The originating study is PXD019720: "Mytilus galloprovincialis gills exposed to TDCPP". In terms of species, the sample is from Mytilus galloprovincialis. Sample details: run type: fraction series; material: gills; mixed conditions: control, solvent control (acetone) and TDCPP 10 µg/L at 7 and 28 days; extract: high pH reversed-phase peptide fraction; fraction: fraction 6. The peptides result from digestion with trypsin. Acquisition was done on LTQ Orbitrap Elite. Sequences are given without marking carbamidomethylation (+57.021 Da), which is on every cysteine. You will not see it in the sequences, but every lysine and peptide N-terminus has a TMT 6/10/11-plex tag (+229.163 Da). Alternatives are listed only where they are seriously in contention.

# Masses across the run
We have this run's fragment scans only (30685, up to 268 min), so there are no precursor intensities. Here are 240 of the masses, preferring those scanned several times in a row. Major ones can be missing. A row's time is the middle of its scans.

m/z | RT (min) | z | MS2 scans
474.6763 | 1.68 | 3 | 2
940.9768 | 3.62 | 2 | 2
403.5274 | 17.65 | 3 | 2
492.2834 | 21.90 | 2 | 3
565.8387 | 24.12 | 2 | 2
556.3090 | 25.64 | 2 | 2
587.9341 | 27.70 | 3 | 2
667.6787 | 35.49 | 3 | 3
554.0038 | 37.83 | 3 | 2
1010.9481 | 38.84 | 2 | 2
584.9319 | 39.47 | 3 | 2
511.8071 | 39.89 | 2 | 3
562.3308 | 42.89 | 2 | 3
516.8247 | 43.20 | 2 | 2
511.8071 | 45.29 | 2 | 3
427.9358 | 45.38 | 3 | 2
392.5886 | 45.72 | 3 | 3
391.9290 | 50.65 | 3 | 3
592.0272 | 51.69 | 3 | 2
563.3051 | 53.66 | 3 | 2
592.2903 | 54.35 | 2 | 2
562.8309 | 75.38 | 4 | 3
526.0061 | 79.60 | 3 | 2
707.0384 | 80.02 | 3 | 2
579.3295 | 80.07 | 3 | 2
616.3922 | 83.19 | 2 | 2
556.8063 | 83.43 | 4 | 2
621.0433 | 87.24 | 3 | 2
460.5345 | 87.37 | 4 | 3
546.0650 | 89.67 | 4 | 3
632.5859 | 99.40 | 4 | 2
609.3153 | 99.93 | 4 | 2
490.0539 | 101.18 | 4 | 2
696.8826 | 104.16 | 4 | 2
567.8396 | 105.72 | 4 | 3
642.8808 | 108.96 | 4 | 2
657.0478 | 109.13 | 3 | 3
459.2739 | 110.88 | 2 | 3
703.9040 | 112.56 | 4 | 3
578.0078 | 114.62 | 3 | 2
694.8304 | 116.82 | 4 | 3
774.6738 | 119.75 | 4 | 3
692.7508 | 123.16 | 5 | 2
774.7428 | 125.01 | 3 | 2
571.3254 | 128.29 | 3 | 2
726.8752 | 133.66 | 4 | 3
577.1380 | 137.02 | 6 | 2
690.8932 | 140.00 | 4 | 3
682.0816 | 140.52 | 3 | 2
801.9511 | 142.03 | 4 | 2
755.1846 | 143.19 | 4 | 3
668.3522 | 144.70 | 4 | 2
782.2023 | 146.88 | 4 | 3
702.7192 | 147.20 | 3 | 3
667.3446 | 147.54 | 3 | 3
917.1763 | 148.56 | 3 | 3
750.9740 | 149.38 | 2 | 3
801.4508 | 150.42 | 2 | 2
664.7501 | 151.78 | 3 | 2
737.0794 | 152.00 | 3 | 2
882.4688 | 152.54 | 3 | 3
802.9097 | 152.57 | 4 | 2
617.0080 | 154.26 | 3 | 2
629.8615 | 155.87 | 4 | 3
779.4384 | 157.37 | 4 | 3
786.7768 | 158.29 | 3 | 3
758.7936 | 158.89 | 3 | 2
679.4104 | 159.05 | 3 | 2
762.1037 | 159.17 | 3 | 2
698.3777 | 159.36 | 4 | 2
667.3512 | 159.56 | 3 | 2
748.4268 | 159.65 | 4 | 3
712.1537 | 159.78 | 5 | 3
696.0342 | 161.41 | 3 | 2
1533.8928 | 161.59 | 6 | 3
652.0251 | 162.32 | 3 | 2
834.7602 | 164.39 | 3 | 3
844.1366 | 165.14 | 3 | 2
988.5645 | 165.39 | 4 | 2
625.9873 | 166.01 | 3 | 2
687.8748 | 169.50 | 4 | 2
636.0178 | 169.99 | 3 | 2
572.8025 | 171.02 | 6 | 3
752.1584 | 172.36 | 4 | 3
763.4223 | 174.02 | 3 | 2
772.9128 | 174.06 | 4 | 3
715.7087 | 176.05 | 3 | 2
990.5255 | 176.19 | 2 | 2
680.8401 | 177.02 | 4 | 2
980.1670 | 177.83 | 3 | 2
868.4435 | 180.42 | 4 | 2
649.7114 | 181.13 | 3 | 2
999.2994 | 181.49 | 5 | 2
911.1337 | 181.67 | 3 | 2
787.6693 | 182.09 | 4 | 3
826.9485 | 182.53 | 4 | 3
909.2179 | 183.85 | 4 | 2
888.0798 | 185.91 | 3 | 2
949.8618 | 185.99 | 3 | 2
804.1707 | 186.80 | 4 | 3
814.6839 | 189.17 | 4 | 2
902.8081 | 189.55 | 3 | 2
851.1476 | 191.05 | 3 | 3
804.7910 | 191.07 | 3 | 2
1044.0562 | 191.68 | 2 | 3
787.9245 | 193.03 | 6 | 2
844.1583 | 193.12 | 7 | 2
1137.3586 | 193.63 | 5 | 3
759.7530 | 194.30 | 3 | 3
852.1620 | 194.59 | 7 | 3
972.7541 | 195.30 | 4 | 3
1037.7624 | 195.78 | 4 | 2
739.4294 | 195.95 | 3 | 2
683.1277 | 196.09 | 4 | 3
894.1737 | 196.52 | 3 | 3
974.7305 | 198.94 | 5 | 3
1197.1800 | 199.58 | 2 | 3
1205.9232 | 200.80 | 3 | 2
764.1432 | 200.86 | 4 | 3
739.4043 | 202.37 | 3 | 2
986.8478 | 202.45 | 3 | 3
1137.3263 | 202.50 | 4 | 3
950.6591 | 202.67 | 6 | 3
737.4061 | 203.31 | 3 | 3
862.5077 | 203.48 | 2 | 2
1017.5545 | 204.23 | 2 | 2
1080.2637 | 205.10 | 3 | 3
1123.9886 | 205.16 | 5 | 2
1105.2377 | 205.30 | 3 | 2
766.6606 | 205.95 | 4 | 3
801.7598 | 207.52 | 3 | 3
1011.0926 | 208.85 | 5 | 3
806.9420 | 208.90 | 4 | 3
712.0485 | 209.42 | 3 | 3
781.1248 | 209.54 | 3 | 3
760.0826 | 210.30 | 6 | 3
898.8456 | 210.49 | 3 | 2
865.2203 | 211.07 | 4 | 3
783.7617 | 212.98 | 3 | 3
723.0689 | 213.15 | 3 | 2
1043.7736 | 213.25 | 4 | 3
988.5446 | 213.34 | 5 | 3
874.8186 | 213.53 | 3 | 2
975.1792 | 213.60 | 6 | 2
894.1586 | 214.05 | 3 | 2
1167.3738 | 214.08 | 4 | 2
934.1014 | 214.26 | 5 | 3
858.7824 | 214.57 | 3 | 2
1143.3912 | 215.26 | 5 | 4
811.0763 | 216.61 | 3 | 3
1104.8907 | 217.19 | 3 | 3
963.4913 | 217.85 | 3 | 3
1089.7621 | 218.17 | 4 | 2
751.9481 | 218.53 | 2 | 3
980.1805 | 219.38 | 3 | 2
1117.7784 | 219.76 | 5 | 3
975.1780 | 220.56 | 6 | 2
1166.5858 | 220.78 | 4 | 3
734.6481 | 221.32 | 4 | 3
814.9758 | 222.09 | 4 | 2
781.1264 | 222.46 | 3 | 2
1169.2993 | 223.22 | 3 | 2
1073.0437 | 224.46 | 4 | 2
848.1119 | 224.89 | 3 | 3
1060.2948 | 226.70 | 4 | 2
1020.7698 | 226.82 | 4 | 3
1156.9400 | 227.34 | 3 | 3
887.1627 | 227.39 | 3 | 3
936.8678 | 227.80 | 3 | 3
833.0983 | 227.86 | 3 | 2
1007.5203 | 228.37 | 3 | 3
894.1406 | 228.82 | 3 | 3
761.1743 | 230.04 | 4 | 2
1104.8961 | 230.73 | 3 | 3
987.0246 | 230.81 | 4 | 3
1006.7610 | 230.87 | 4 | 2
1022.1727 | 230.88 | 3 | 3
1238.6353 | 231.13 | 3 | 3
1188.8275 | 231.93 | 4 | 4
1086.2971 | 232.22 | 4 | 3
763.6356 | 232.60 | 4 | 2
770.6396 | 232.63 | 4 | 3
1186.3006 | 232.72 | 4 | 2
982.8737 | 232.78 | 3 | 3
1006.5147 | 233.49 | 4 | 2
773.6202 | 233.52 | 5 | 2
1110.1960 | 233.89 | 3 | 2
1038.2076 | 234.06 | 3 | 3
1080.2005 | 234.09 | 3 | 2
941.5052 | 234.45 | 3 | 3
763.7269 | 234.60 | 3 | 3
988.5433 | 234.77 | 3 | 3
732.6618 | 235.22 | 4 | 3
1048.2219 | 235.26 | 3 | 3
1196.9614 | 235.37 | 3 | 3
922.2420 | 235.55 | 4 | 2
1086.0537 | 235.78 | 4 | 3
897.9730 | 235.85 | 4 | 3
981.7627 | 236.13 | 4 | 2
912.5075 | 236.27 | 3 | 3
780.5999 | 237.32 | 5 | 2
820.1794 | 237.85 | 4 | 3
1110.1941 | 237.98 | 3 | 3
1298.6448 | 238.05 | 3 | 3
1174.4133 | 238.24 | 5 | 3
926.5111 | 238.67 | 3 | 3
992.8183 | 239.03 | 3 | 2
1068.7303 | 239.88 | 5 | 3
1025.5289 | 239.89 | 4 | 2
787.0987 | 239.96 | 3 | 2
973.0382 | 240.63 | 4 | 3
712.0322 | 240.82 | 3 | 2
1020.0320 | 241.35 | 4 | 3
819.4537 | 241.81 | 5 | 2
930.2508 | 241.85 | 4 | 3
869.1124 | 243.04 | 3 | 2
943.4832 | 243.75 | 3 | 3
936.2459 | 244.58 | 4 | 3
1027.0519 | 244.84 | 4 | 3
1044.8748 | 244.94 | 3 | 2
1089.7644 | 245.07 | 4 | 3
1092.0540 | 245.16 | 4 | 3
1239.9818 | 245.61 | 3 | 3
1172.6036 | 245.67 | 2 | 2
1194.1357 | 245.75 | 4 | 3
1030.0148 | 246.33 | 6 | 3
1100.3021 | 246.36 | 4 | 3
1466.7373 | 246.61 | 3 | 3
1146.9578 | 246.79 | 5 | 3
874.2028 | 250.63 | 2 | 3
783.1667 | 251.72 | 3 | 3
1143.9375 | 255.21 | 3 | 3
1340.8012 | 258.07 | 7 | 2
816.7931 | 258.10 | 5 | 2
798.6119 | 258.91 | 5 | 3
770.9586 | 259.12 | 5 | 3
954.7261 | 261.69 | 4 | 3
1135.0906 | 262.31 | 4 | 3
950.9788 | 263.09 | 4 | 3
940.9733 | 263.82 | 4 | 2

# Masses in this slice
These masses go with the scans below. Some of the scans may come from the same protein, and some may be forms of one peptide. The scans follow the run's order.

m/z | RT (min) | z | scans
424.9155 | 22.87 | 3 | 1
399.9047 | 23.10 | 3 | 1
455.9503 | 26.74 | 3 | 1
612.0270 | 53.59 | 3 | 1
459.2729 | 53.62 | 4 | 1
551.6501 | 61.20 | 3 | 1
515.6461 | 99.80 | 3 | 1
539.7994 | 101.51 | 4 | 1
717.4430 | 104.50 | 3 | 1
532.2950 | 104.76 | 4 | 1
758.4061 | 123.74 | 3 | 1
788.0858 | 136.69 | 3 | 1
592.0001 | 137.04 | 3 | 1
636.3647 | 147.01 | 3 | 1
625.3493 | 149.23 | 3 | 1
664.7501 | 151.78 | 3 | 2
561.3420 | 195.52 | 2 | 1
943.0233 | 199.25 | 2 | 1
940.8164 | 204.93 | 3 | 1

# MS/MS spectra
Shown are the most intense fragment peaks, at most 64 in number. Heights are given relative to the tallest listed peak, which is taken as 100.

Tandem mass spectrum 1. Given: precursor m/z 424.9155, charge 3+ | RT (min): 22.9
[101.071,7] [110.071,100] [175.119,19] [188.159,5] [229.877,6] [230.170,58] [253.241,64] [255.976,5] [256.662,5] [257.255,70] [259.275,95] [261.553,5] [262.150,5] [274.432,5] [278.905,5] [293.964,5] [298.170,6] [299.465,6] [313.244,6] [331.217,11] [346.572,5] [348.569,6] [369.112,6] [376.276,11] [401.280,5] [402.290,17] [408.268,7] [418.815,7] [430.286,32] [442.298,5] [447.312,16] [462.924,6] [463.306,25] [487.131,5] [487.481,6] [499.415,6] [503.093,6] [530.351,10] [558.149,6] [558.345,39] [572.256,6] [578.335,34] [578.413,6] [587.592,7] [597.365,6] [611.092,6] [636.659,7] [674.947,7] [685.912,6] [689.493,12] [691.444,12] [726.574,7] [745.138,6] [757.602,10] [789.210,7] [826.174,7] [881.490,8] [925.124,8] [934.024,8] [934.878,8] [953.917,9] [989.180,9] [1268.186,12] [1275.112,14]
Marked peaks:
376.276 → y1 +K
463.306 → y2 +S
578.335 → y3 +D
331.217 → b1 +T
430.286 → b2 +V
558.345 → b3 +Q
402.290 → a2
530.351 → a3
101.071 → immonium Q
110.071 → immonium H
230.170 → whole tag
ID: TVQHDSK (prob. 0.80)

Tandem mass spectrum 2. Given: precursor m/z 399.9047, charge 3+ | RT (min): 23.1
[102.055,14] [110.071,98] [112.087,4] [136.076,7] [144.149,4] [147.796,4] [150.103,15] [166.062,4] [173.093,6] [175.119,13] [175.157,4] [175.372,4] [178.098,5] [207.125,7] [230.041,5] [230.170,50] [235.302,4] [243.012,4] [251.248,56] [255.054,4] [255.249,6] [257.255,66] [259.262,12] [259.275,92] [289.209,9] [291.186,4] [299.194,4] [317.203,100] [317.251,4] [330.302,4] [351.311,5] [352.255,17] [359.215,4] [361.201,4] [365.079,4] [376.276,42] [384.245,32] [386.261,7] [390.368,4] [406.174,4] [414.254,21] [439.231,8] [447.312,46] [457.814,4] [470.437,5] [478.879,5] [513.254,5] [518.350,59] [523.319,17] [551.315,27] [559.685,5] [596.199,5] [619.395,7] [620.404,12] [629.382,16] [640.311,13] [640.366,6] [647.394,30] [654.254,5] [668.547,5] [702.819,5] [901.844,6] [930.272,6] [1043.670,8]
Marked peaks:
376.276 → y1 +K
447.312 → y2 +A
518.350 → y3 +A
647.394 → y4 +E
317.203 → b1 +S
414.254 → b2 +P
551.315 → b3 +H
629.382 → y4-H2O
289.209 → a1
386.261 → a2
523.319 → a3
102.055 → immonium E
110.071 → immonium H
230.170 → whole tag
ID: SPHEAAK (prob. 0.99)

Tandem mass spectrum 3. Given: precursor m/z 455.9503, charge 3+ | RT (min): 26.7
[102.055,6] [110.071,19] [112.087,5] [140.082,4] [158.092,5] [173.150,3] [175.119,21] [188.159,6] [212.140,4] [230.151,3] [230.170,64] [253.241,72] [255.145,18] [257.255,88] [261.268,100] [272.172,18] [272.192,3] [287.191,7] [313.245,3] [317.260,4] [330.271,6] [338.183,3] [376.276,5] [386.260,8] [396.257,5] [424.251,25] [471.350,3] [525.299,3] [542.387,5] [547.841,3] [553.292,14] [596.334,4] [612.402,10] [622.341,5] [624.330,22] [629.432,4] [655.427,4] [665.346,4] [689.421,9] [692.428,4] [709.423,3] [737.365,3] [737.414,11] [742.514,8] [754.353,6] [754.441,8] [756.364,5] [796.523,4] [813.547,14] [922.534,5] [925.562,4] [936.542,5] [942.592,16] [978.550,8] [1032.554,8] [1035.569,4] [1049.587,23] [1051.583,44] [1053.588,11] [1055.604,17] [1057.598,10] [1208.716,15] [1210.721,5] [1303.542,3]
Marked peaks:
175.119 → y1 +R
272.172 → y2 +P
629.432 → y3 +K
742.514 → y4 +L
813.547 → y5 +A
942.592 → y6 +E
287.191 → b1 +G
424.251 → b2 +H
553.292 → b3 +E
624.330 → b4 +A
737.414 → b5 +L
547.841 → b6^2+ +K
158.092 → y1-NH3
255.145 → y2-NH3
612.402 → y3-NH3
796.523 → y5-NH3
925.562 → y6-NH3
396.257 → a2
525.299 → a3
596.334 → a4
709.423 → a5
542.387 → int. ALK
102.055 → immonium E
110.071 → immonium H
112.087 → immonium R-NH3
230.170 → whole tag
ID: GHEALKPR (prob. 0.99)

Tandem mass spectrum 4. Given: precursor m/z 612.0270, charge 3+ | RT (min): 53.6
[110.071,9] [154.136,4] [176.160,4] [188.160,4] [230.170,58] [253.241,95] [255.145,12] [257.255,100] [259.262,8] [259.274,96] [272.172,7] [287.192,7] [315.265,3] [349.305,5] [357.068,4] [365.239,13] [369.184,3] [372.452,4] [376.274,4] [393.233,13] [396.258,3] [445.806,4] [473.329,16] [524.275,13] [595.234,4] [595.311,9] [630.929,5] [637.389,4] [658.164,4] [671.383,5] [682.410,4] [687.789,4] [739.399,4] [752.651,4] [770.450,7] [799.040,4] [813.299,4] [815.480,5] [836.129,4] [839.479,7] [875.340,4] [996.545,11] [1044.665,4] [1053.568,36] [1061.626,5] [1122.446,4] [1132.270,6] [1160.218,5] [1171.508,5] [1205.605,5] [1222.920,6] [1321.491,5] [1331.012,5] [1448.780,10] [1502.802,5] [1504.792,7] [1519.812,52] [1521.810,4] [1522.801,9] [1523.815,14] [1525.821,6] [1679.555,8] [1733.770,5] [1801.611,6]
Marked peaks:
272.172 → y2 +PR
671.383 → y6
770.450 → y7 +V
996.545 → y9 +PE
1053.568 → y10 +G
287.192 → b1 +G
255.145 → y2-NH3
369.184 → y3-NH3
396.258 → a2
110.071 → immonium H
230.170 → whole tag
ID: GHKGPEVTALNPR (prob. 0.90)

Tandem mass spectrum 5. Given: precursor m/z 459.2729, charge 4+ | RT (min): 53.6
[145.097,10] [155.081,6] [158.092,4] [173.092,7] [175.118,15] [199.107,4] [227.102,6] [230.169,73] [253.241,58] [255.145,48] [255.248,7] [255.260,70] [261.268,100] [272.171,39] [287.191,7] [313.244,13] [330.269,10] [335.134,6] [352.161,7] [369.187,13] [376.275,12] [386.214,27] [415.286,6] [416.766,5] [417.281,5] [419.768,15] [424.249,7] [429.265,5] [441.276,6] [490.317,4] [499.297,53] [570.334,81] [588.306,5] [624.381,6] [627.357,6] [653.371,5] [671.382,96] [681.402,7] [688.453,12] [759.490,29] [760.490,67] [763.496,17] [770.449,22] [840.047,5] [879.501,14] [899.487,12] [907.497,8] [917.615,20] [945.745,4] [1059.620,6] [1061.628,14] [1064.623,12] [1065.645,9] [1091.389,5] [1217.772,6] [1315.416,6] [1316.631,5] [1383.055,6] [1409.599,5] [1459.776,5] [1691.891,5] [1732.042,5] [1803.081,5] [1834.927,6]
Same neutral mass as scan 4, in a different charge state and at about the same time. Shared peaks include that scan's b1, y2, y6 and y7.
Marked peaks:
175.118 → y1 +R
272.171 → y2 +P
386.214 → y3 +N
499.297 → y4 +L
570.334 → y5 +A
671.382 → y6 +T
770.449 → y7 +V
899.487 → y8 +E
287.191 → b1 +G
424.249 → b2 +H
419.768 → b4^2+ +KG
1064.623 → b6 +PE
158.092 → y1-NH3
255.145 → y2-NH3
369.187 → y3-NH3
653.371 → y6-H2O
763.496 → b3-H2O
145.097 → int. TA-CO
155.081 → int. GP
173.092 → int. TA
199.107 → int. PE-CO
227.102 → int. PE
415.286 → int. KG
230.169 → whole tag
ID: GHKGPEVTALNPR (prob. 0.99)

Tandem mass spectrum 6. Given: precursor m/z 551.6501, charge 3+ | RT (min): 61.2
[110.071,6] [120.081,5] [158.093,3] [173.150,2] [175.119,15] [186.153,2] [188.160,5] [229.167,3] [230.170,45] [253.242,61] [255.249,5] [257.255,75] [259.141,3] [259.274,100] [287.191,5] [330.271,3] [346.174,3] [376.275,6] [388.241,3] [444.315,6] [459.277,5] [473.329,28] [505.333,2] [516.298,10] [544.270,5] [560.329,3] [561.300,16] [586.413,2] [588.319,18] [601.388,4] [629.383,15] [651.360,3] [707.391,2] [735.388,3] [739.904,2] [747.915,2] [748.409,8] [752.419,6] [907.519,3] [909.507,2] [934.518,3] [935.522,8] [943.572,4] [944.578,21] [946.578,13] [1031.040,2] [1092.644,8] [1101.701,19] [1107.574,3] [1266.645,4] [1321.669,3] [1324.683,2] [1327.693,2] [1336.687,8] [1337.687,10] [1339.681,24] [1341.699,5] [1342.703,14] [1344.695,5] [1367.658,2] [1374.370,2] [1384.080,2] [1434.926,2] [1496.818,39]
Marked peaks:
175.119 → y1 +R
561.300 → y5
287.191 → b1 +G
388.241 → b2 +T
459.277 → b3 +A
588.319 → b4 +E
735.388 → b5 +F
1092.644 → b6 +K
158.093 → y1-NH3
259.141 → y2-NH3
346.174 → y3-NH3
544.270 → y5-NH3
707.391 → a5
120.081 → immonium F
230.170 → whole tag
ID: GTAEFKPTSTR (prob. 0.90)

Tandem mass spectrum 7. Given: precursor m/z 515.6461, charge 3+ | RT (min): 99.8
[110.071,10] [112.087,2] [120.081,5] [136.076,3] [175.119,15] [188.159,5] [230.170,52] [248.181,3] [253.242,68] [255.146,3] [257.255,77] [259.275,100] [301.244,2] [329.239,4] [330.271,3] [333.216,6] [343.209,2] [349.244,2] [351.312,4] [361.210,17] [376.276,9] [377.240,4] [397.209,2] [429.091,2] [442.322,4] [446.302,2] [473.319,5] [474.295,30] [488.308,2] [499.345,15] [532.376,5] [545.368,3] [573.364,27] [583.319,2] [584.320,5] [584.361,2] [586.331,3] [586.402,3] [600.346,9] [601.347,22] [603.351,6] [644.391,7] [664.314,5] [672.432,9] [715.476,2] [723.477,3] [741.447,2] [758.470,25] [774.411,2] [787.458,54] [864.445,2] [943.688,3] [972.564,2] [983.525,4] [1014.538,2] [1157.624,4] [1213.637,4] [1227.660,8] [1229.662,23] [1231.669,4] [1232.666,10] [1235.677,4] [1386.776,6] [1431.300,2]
Marked peaks:
175.119 → y1 +R
532.376 → y2 +K
758.470 → y4 +PE
972.564 → y6 +VD
361.210 → b1 +M
474.295 → b2 +L
573.364 → b3 +V
672.432 → b4 +V
787.458 → b5 +D
644.391 → y3-NH3
741.447 → y4-NH3
333.216 → a1
446.302 → a2
545.368 → a3
584.361 → int. PEK
112.087 → immonium R-NH3
230.170 → whole tag
ID: MLVVDPEKR (prob. 0.99)

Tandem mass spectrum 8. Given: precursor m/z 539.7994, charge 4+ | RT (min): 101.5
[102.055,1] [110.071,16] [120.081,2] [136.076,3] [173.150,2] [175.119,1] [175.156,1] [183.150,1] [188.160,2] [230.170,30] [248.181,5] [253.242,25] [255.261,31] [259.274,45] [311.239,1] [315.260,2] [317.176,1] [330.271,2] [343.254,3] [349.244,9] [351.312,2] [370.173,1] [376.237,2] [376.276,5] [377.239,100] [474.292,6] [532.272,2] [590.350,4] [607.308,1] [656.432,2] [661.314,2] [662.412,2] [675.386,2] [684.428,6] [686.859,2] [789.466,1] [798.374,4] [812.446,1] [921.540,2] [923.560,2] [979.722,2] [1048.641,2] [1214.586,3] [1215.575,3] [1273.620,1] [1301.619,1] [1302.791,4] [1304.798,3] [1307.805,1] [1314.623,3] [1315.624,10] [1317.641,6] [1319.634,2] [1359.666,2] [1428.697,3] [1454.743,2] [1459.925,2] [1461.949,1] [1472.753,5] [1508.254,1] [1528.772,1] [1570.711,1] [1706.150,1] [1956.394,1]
Marked peaks:
532.272 → y4
661.314 → y5 +E
798.374 → y6 +H
1472.753 → y10
377.239 → b1 +F
474.292 → b2 +P
684.428 → b4 +PL
1454.743 → y10-H2O
349.244 → a1
656.432 → a4
675.386 → int. TSEK
102.055 → immonium E
110.071 → immonium H
120.081 → immonium F
230.170 → whole tag
ID: FPPLTSEKHERDEL (prob. 0.90)

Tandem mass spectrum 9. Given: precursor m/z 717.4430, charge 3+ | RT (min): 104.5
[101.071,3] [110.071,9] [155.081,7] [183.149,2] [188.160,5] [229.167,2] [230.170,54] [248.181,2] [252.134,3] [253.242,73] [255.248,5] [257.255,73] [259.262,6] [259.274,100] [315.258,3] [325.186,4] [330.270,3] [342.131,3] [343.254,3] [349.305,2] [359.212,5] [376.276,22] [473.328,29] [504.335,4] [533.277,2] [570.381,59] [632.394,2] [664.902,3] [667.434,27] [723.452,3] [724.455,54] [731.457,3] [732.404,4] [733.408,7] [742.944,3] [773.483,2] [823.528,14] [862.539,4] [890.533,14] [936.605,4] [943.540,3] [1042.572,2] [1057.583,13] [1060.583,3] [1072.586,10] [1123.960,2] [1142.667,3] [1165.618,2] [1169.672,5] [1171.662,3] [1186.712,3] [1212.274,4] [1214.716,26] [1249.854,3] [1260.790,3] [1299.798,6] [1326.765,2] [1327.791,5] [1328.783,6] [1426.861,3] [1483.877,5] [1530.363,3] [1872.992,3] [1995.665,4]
Marked peaks:
376.276 → y1 +K
473.328 → y2 +P
570.381 → y3 +P
667.434 → y4 +P
724.455 → y5 +G
823.528 → y6 +V
936.605 → y7 +I
1260.790 → y10 +PIN
359.212 → b1 +E
533.277 → b3 +SS
890.533 → b4 +K
1214.716 → b7 +PIN
1327.791 → b8 +I
1426.861 → b9 +V
1483.877 → b10 +G
862.539 → a4
1186.712 → a7
1299.798 → a8
252.134 → int. GPP
325.186 → int. PIN
230.170 → whole tag
1328.783 → b8 iso1
ID: ESSKPINIVGPPPK (prob. 0.99)

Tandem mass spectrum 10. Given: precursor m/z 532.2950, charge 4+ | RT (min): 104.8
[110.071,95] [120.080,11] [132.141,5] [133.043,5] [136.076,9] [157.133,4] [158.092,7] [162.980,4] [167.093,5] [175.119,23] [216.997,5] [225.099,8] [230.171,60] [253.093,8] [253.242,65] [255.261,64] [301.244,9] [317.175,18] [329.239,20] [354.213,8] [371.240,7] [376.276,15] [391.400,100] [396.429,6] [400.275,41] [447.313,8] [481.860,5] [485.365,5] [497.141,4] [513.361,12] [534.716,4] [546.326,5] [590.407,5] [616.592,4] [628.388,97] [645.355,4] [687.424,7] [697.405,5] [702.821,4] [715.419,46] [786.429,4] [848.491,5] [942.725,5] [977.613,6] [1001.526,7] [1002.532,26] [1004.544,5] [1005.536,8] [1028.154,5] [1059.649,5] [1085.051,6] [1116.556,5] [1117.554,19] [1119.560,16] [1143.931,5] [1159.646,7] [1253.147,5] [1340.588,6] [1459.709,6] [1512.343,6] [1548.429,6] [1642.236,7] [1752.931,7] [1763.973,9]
Marked peaks:
175.119 → y1 +R
371.240 → y3 +PV
329.239 → b1 +V
400.275 → b2 +A
513.361 → b3 +I
628.388 → b4 +D
715.419 → b5 +S
158.092 → y1-NH3
354.213 → y3-NH3
697.405 → b5-H2O
301.244 → a1
485.365 → a3
687.424 → a5
546.326 → int. GMK
110.071 → immonium H
230.171 → whole tag
ID: VAIDSHDGWGMKPVR (prob. 0.99)

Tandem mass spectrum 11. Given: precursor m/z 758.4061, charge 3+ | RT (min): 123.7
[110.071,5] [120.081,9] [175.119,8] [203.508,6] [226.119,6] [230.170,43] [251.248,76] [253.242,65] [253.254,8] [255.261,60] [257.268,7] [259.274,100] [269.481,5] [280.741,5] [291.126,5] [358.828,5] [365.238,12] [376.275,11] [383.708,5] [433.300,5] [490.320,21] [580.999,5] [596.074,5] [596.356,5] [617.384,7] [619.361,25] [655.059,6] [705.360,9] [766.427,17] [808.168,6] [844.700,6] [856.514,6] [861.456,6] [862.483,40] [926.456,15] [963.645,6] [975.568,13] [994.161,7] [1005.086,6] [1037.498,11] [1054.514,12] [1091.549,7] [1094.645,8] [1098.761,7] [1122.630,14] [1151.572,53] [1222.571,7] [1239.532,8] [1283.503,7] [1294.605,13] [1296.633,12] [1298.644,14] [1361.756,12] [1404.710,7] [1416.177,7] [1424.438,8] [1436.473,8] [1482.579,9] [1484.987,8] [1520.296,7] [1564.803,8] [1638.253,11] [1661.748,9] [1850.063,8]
Marked peaks:
376.275 → y1 +K
433.300 → y2 +G
490.320 → y3 +G
619.361 → y4 +E
766.427 → y5 +F
926.456 → y6 +C
1054.514 → y7 +Q
1151.572 → y8 +P
1298.644 → y9 +F
862.483 → b3 +CKD
975.568 → b4 +I
1122.630 → b5 +F
1037.498 → y7-NH3
1094.645 → a5
120.081 → immonium F
230.170 → whole tag
ID: CKDIFPQCFEGGK (prob. 0.99)

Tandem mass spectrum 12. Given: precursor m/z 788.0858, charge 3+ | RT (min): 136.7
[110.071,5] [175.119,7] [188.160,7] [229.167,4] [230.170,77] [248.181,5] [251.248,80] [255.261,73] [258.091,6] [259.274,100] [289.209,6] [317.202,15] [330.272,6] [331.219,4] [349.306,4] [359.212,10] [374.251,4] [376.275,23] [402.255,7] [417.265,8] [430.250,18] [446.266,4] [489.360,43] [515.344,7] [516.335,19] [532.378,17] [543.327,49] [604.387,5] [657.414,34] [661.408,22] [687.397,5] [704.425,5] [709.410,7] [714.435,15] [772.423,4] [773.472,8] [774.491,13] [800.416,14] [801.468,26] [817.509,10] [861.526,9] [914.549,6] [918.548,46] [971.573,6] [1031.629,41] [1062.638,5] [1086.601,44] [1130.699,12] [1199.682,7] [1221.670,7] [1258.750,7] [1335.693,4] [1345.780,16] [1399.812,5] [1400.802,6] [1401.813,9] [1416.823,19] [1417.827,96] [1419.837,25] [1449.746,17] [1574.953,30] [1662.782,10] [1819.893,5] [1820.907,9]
Marked peaks:
175.119 → y1 +R
532.378 → y2 +K
704.425 → y4 +GD
817.509 → y5 +I
1221.670 → y8 +CML
1335.693 → y9 +N
1449.746 → y10 +N
1819.893 → y13 +PCI
359.212 → b1 +E
430.250 → b2 +A
543.327 → b3 +L
800.416 → b5 +PC
687.397 → y4-NH3
331.219 → a1
402.255 → a2
515.344 → a3
772.423 → a5
230.170 → whole tag
1820.907 → y13 iso1
ID: EALPCINNCMLIGDKR (prob. 0.99)
Another precursor seems to contribute: SQVLGSIGDLK/2 at m/z 787.98, with y1 376.275, y2 489.360, y3 604.387, b4 657.414, y4 661.408, b5 714.435, y5 774.491, b6 801.468, y6 861.526, b7 914.549, y7 918.548, b8 971.573, y8 1031.629, b9 1086.601, y9 1130.699, b10 1199.682, y10 1258.750

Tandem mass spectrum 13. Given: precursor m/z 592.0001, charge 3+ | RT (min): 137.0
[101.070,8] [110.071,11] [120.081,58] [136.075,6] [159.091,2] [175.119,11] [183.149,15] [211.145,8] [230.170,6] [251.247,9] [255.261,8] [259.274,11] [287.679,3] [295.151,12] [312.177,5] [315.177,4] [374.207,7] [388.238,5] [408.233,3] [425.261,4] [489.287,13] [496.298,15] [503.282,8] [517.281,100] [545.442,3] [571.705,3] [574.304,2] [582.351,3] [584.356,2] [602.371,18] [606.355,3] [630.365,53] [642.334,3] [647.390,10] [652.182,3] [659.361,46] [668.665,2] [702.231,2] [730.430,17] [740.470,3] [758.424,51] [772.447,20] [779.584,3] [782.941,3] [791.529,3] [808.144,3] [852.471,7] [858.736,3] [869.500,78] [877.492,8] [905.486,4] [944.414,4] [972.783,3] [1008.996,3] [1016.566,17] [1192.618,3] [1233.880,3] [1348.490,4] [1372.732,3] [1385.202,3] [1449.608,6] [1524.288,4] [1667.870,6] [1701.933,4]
Marked peaks:
175.119 → y1 +R
312.177 → y2 +H
425.261 → y3 +I
496.298 → y4 +A
659.361 → y5 +Y
772.447 → y6 +I
869.500 → y7 +P
1016.566 → y8 +F
388.238 → b2 +GT
517.281 → b3 +E
630.365 → b4 +I
758.424 → b5 +Q
905.486 → b6 +F
295.151 → y2-NH3
408.233 → y3-NH3
642.334 → y5-NH3
852.471 → y7-NH3
489.287 → a3
602.371 → a4
730.430 → a5
877.492 → a6
183.149 → int. PI-CO
211.145 → int. PI
374.207 → int. PIY
101.070 → immonium Q
110.071 → immonium H
120.081 → immonium F
136.075 → immonium Y
230.170 → whole tag
ID: GTEIQFPIYAIHR (prob. 0.99)

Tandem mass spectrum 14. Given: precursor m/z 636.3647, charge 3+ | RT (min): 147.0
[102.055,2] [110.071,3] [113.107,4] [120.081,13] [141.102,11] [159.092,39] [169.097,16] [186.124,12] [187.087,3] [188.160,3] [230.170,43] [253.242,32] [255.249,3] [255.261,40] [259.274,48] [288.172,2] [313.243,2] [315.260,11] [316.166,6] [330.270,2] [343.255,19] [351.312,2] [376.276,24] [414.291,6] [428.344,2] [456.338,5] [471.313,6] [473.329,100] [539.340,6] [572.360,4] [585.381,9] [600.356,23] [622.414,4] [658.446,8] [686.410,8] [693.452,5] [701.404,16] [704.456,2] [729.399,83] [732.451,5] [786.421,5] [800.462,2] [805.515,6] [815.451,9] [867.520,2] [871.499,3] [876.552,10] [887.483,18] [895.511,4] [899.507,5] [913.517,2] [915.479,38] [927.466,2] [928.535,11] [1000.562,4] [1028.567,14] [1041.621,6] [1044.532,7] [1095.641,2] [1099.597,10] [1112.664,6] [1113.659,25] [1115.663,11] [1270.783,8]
Marked peaks:
376.276 → y1 +K
622.414 → y3 +FV
693.452 → y4 +A
800.462 → b4
1044.532 → b6 +ED
102.055 → immonium E
120.081 → immonium F
159.092 → immonium W
230.170 → whole tag
ID: RLWDEDAVAFVK (prob. 0.90)

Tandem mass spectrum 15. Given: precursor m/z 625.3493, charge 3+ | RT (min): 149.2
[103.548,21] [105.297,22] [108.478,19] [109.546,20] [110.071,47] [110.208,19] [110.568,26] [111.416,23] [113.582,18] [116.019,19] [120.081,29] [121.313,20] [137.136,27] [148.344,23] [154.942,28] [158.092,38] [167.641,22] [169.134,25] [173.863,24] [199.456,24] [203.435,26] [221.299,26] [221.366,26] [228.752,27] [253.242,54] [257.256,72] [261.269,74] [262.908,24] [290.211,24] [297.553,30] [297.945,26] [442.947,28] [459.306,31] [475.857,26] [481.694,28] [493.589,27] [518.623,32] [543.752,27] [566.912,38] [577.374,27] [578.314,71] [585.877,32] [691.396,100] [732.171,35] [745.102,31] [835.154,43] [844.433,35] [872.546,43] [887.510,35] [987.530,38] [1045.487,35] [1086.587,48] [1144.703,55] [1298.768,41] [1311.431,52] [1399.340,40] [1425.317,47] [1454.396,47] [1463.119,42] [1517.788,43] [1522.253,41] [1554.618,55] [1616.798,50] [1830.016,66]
Marked peaks:
987.530 → y9
1086.587 → y10 +V
578.314 → b3 +SFN
691.396 → b4 +L
887.510 → b6 +PV
158.092 → y1-NH3
120.081 → immonium F
ID: SFNLPVGTQEVQIGR (prob. 0.55)

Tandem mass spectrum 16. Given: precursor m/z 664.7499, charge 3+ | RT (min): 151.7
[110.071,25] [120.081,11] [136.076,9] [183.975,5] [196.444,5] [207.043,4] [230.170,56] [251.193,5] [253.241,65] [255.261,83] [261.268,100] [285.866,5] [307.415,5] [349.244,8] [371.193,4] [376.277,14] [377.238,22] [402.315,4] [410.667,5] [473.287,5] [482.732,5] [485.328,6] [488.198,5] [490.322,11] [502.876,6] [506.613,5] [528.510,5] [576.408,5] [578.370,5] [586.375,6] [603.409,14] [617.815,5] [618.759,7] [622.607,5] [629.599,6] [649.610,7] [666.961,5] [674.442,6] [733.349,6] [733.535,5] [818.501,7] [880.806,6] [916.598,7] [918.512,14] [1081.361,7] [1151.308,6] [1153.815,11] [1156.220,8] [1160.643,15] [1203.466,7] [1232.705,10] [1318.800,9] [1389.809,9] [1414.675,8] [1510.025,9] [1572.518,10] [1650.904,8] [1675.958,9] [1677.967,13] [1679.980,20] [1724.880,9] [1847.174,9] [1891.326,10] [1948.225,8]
Marked peaks:
376.277 → y1 +K
733.535 → y2 +K
1318.800 → y7
377.238 → b1 +F
490.322 → b2 +L
603.409 → b3 +L
674.442 → b4 +A
918.512 → b6 +ED
1160.643 → b8 +EL
586.375 → y6-H2O^2+
349.244 → a1
120.081 → immonium F
230.170 → whole tag
ID: FLLAEDELVKK (prob. 0.99)

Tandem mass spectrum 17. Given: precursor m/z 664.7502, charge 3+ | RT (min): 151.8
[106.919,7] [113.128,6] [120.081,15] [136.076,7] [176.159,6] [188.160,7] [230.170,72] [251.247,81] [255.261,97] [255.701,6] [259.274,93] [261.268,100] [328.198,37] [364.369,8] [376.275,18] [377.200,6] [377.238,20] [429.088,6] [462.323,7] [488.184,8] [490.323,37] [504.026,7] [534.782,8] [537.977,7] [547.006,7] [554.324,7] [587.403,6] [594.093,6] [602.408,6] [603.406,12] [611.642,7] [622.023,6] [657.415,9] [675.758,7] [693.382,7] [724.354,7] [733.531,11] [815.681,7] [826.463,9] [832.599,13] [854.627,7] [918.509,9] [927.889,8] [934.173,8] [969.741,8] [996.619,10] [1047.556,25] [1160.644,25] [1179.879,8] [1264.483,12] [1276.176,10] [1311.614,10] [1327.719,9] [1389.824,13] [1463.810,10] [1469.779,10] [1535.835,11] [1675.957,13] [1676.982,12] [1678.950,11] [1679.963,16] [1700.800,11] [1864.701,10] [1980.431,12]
The same precursor as scan 16 and at about the same time. The peaks in common include scan 16's b1, b2, b3, b6, b8, y1 and y2.
Marked peaks:
376.275 → y1 +K
733.531 → y2 +K
832.599 → y3 +V
1389.824 → y8
377.238 → b1 +F
490.323 → b2 +L
603.406 → b3 +L
918.509 → b6 +AED
1047.556 → b7 +E
1160.644 → b8 +L
462.323 → a2
996.619 → precursor^2+
120.081 → immonium F
230.170 → whole tag
ID: FLLAEDELVKK (prob. 0.99)

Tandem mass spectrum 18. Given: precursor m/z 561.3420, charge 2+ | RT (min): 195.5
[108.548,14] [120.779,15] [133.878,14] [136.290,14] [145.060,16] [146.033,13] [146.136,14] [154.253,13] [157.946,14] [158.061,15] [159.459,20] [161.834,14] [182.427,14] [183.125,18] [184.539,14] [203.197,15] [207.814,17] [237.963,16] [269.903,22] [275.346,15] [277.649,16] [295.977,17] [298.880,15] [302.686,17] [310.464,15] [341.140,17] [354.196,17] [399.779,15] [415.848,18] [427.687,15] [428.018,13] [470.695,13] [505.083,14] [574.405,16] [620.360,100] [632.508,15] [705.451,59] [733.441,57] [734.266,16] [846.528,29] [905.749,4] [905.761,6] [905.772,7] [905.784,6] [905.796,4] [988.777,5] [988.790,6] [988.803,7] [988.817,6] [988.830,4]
Marked peaks:
620.360 → b4
733.441 → b5 +L
846.528 → b6 +I
145.060 → y2-H2O
705.451 → a5
ID: YGIGLIIGS (prob. 0.90)

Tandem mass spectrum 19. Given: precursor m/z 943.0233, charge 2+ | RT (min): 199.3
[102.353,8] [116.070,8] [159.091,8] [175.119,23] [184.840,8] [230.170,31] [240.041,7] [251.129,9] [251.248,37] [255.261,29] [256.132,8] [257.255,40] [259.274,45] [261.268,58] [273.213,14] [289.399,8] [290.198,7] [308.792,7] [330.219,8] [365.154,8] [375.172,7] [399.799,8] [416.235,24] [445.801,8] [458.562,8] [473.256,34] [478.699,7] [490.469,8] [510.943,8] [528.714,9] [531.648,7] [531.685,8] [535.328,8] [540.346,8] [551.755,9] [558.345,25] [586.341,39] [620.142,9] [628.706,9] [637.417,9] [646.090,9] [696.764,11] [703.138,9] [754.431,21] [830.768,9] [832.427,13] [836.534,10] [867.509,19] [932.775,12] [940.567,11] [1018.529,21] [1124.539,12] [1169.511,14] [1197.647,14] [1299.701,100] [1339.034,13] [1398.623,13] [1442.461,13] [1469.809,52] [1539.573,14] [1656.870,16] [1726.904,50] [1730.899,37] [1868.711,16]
Marked peaks:
175.119 → y1 +R
832.427 → y7
1018.529 → y9 +SV
1299.701 → y12 +PAL
1469.809 → y14 +GL
416.235 → b2 +AD
473.256 → b3 +G
586.341 → b4 +L
754.431 → b6 +PA
867.509 → b7 +L
273.213 → a1
558.345 → a4
159.091 → immonium W
230.170 → whole tag
ID: ADGLPALSVGSWVLDR (prob. 0.99)

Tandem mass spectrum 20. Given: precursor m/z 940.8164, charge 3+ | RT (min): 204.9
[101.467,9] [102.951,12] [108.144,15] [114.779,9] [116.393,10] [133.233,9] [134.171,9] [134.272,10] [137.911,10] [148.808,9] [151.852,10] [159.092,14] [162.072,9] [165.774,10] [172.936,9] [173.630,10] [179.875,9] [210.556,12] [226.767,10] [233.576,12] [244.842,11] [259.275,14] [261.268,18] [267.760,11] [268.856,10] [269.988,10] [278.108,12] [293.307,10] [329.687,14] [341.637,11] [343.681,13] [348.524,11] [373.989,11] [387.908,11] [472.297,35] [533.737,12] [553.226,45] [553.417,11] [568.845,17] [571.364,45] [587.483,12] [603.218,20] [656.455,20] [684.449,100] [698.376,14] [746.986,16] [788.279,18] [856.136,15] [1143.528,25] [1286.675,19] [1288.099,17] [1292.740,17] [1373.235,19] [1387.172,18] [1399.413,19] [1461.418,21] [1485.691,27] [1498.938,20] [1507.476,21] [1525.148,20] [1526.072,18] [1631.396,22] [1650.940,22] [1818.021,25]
Marked peaks:
698.376 → y5
1143.528 → y9
1485.691 → y12 +WGV
472.297 → b2 +IE
571.364 → b3 +V
684.449 → b4 +L
656.455 → a4
553.226 → int. PPDQD
159.092 → immonium W
ID: IEVLPPDQDVWGVICGDHWSIR (prob. 0.90)

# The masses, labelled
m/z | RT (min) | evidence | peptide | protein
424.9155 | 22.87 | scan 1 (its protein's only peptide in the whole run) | TVQHDSK (uncertain) | Semaphorin 6 (A0A8B6D6U0), if the peptide is right (rests on one peptide)
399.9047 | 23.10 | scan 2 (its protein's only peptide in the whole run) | SPHEAAK | SLIT-ROBO Rho GTPase activating protein (A0A8B6C944) (rests on one peptide)
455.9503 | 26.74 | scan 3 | GHEALKPR | Lethal(2) giant larvae protein (A0A8B6C4P6)
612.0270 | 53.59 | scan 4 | GHKGPEVTALNPR | Glutathione S-transferase (A0A8B6BF20)
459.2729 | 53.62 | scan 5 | GHKGPEVTALNPR | Glutathione S-transferase (A0A8B6BF20)
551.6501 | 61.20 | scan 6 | GTAEFKPTSTR | protein-lysine 6-oxidase (A0A8B6BYT0)
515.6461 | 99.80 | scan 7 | MLVVDPEKR | Stress-activated protein kinase JNK (A0A8B6EIQ7)
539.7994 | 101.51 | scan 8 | FPPLTSEKHERDEL | Carboxylic ester hydrolase (A0A8B6FDR5)
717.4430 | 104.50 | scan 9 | ESSKPINIVGPPPK | Carboxylic ester hydrolase (A0A8B6FDR5)
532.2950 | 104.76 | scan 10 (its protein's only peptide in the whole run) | VAIDSHDGWGMKPVR | Trinucleotide repeat-containing gene 6 protein (A0A8B6DJT0) (rests on one peptide)
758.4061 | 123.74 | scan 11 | CKDIFPQCFEGGK | Mitochondrial import receptor subunit TOM40 (A0A8B6EVJ7)
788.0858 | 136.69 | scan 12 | EALPCINNCMLIGDKR | long-chain-fatty-acid--CoA ligase (A0A8B6BSQ7)
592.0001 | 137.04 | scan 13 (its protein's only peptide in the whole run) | GTEIQFPIYAIHR | Uncharacterized protein (A0A8B6ETQ0) (rests on one peptide)
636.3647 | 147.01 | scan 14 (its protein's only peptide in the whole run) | RLWDEDAVAFVK | BAI1-associated protein 3 (A0A8B6CMQ5) (rests on one peptide)
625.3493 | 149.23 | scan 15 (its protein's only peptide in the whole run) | SFNLPVGTQEVQIGR (uncertain) | Proteasome activator subunit 4 (A0A8B6DN62), if the peptide is right (rests on one peptide)
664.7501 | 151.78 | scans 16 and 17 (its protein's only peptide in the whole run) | FLLAEDELVKK | Uncharacterized protein (A0A8B6EF87) (rests on one peptide)
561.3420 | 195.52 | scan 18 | YGIGLIIGS | Mitochondrial import receptor subunit TOM40 (A0A8B6EVJ7)
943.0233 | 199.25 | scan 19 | ADGLPALSVGSWVLDR | protein-lysine 6-oxidase (A0A8B6BYT0)
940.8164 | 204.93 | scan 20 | IEVLPPDQDVWGVICGDHWSIR | protein-lysine 6-oxidase (A0A8B6BYT0)

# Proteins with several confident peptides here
- Scans 6, 19 and 20: 3 peptides of protein-lysine 6-oxidase (MGAL_10B037768, A0A8B6BYT0). These scans cover residues 449-464, 599-620 and 758-768 of its 903 residues.
- Scans 8 and 9: 2 peptides of Carboxylic ester hydrolase (MGAL_10B003787, A0A8B6FDR5). These scans cover residues 455-468 and 564-577 of its 577 residues.
- Scans 11 and 18: 2 peptides of Mitochondrial import receptor subunit TOM40 (MGAL_10B074369, A0A8B6EVJ7). These scans cover residues 60-72 and 334-342 of its 342 residues.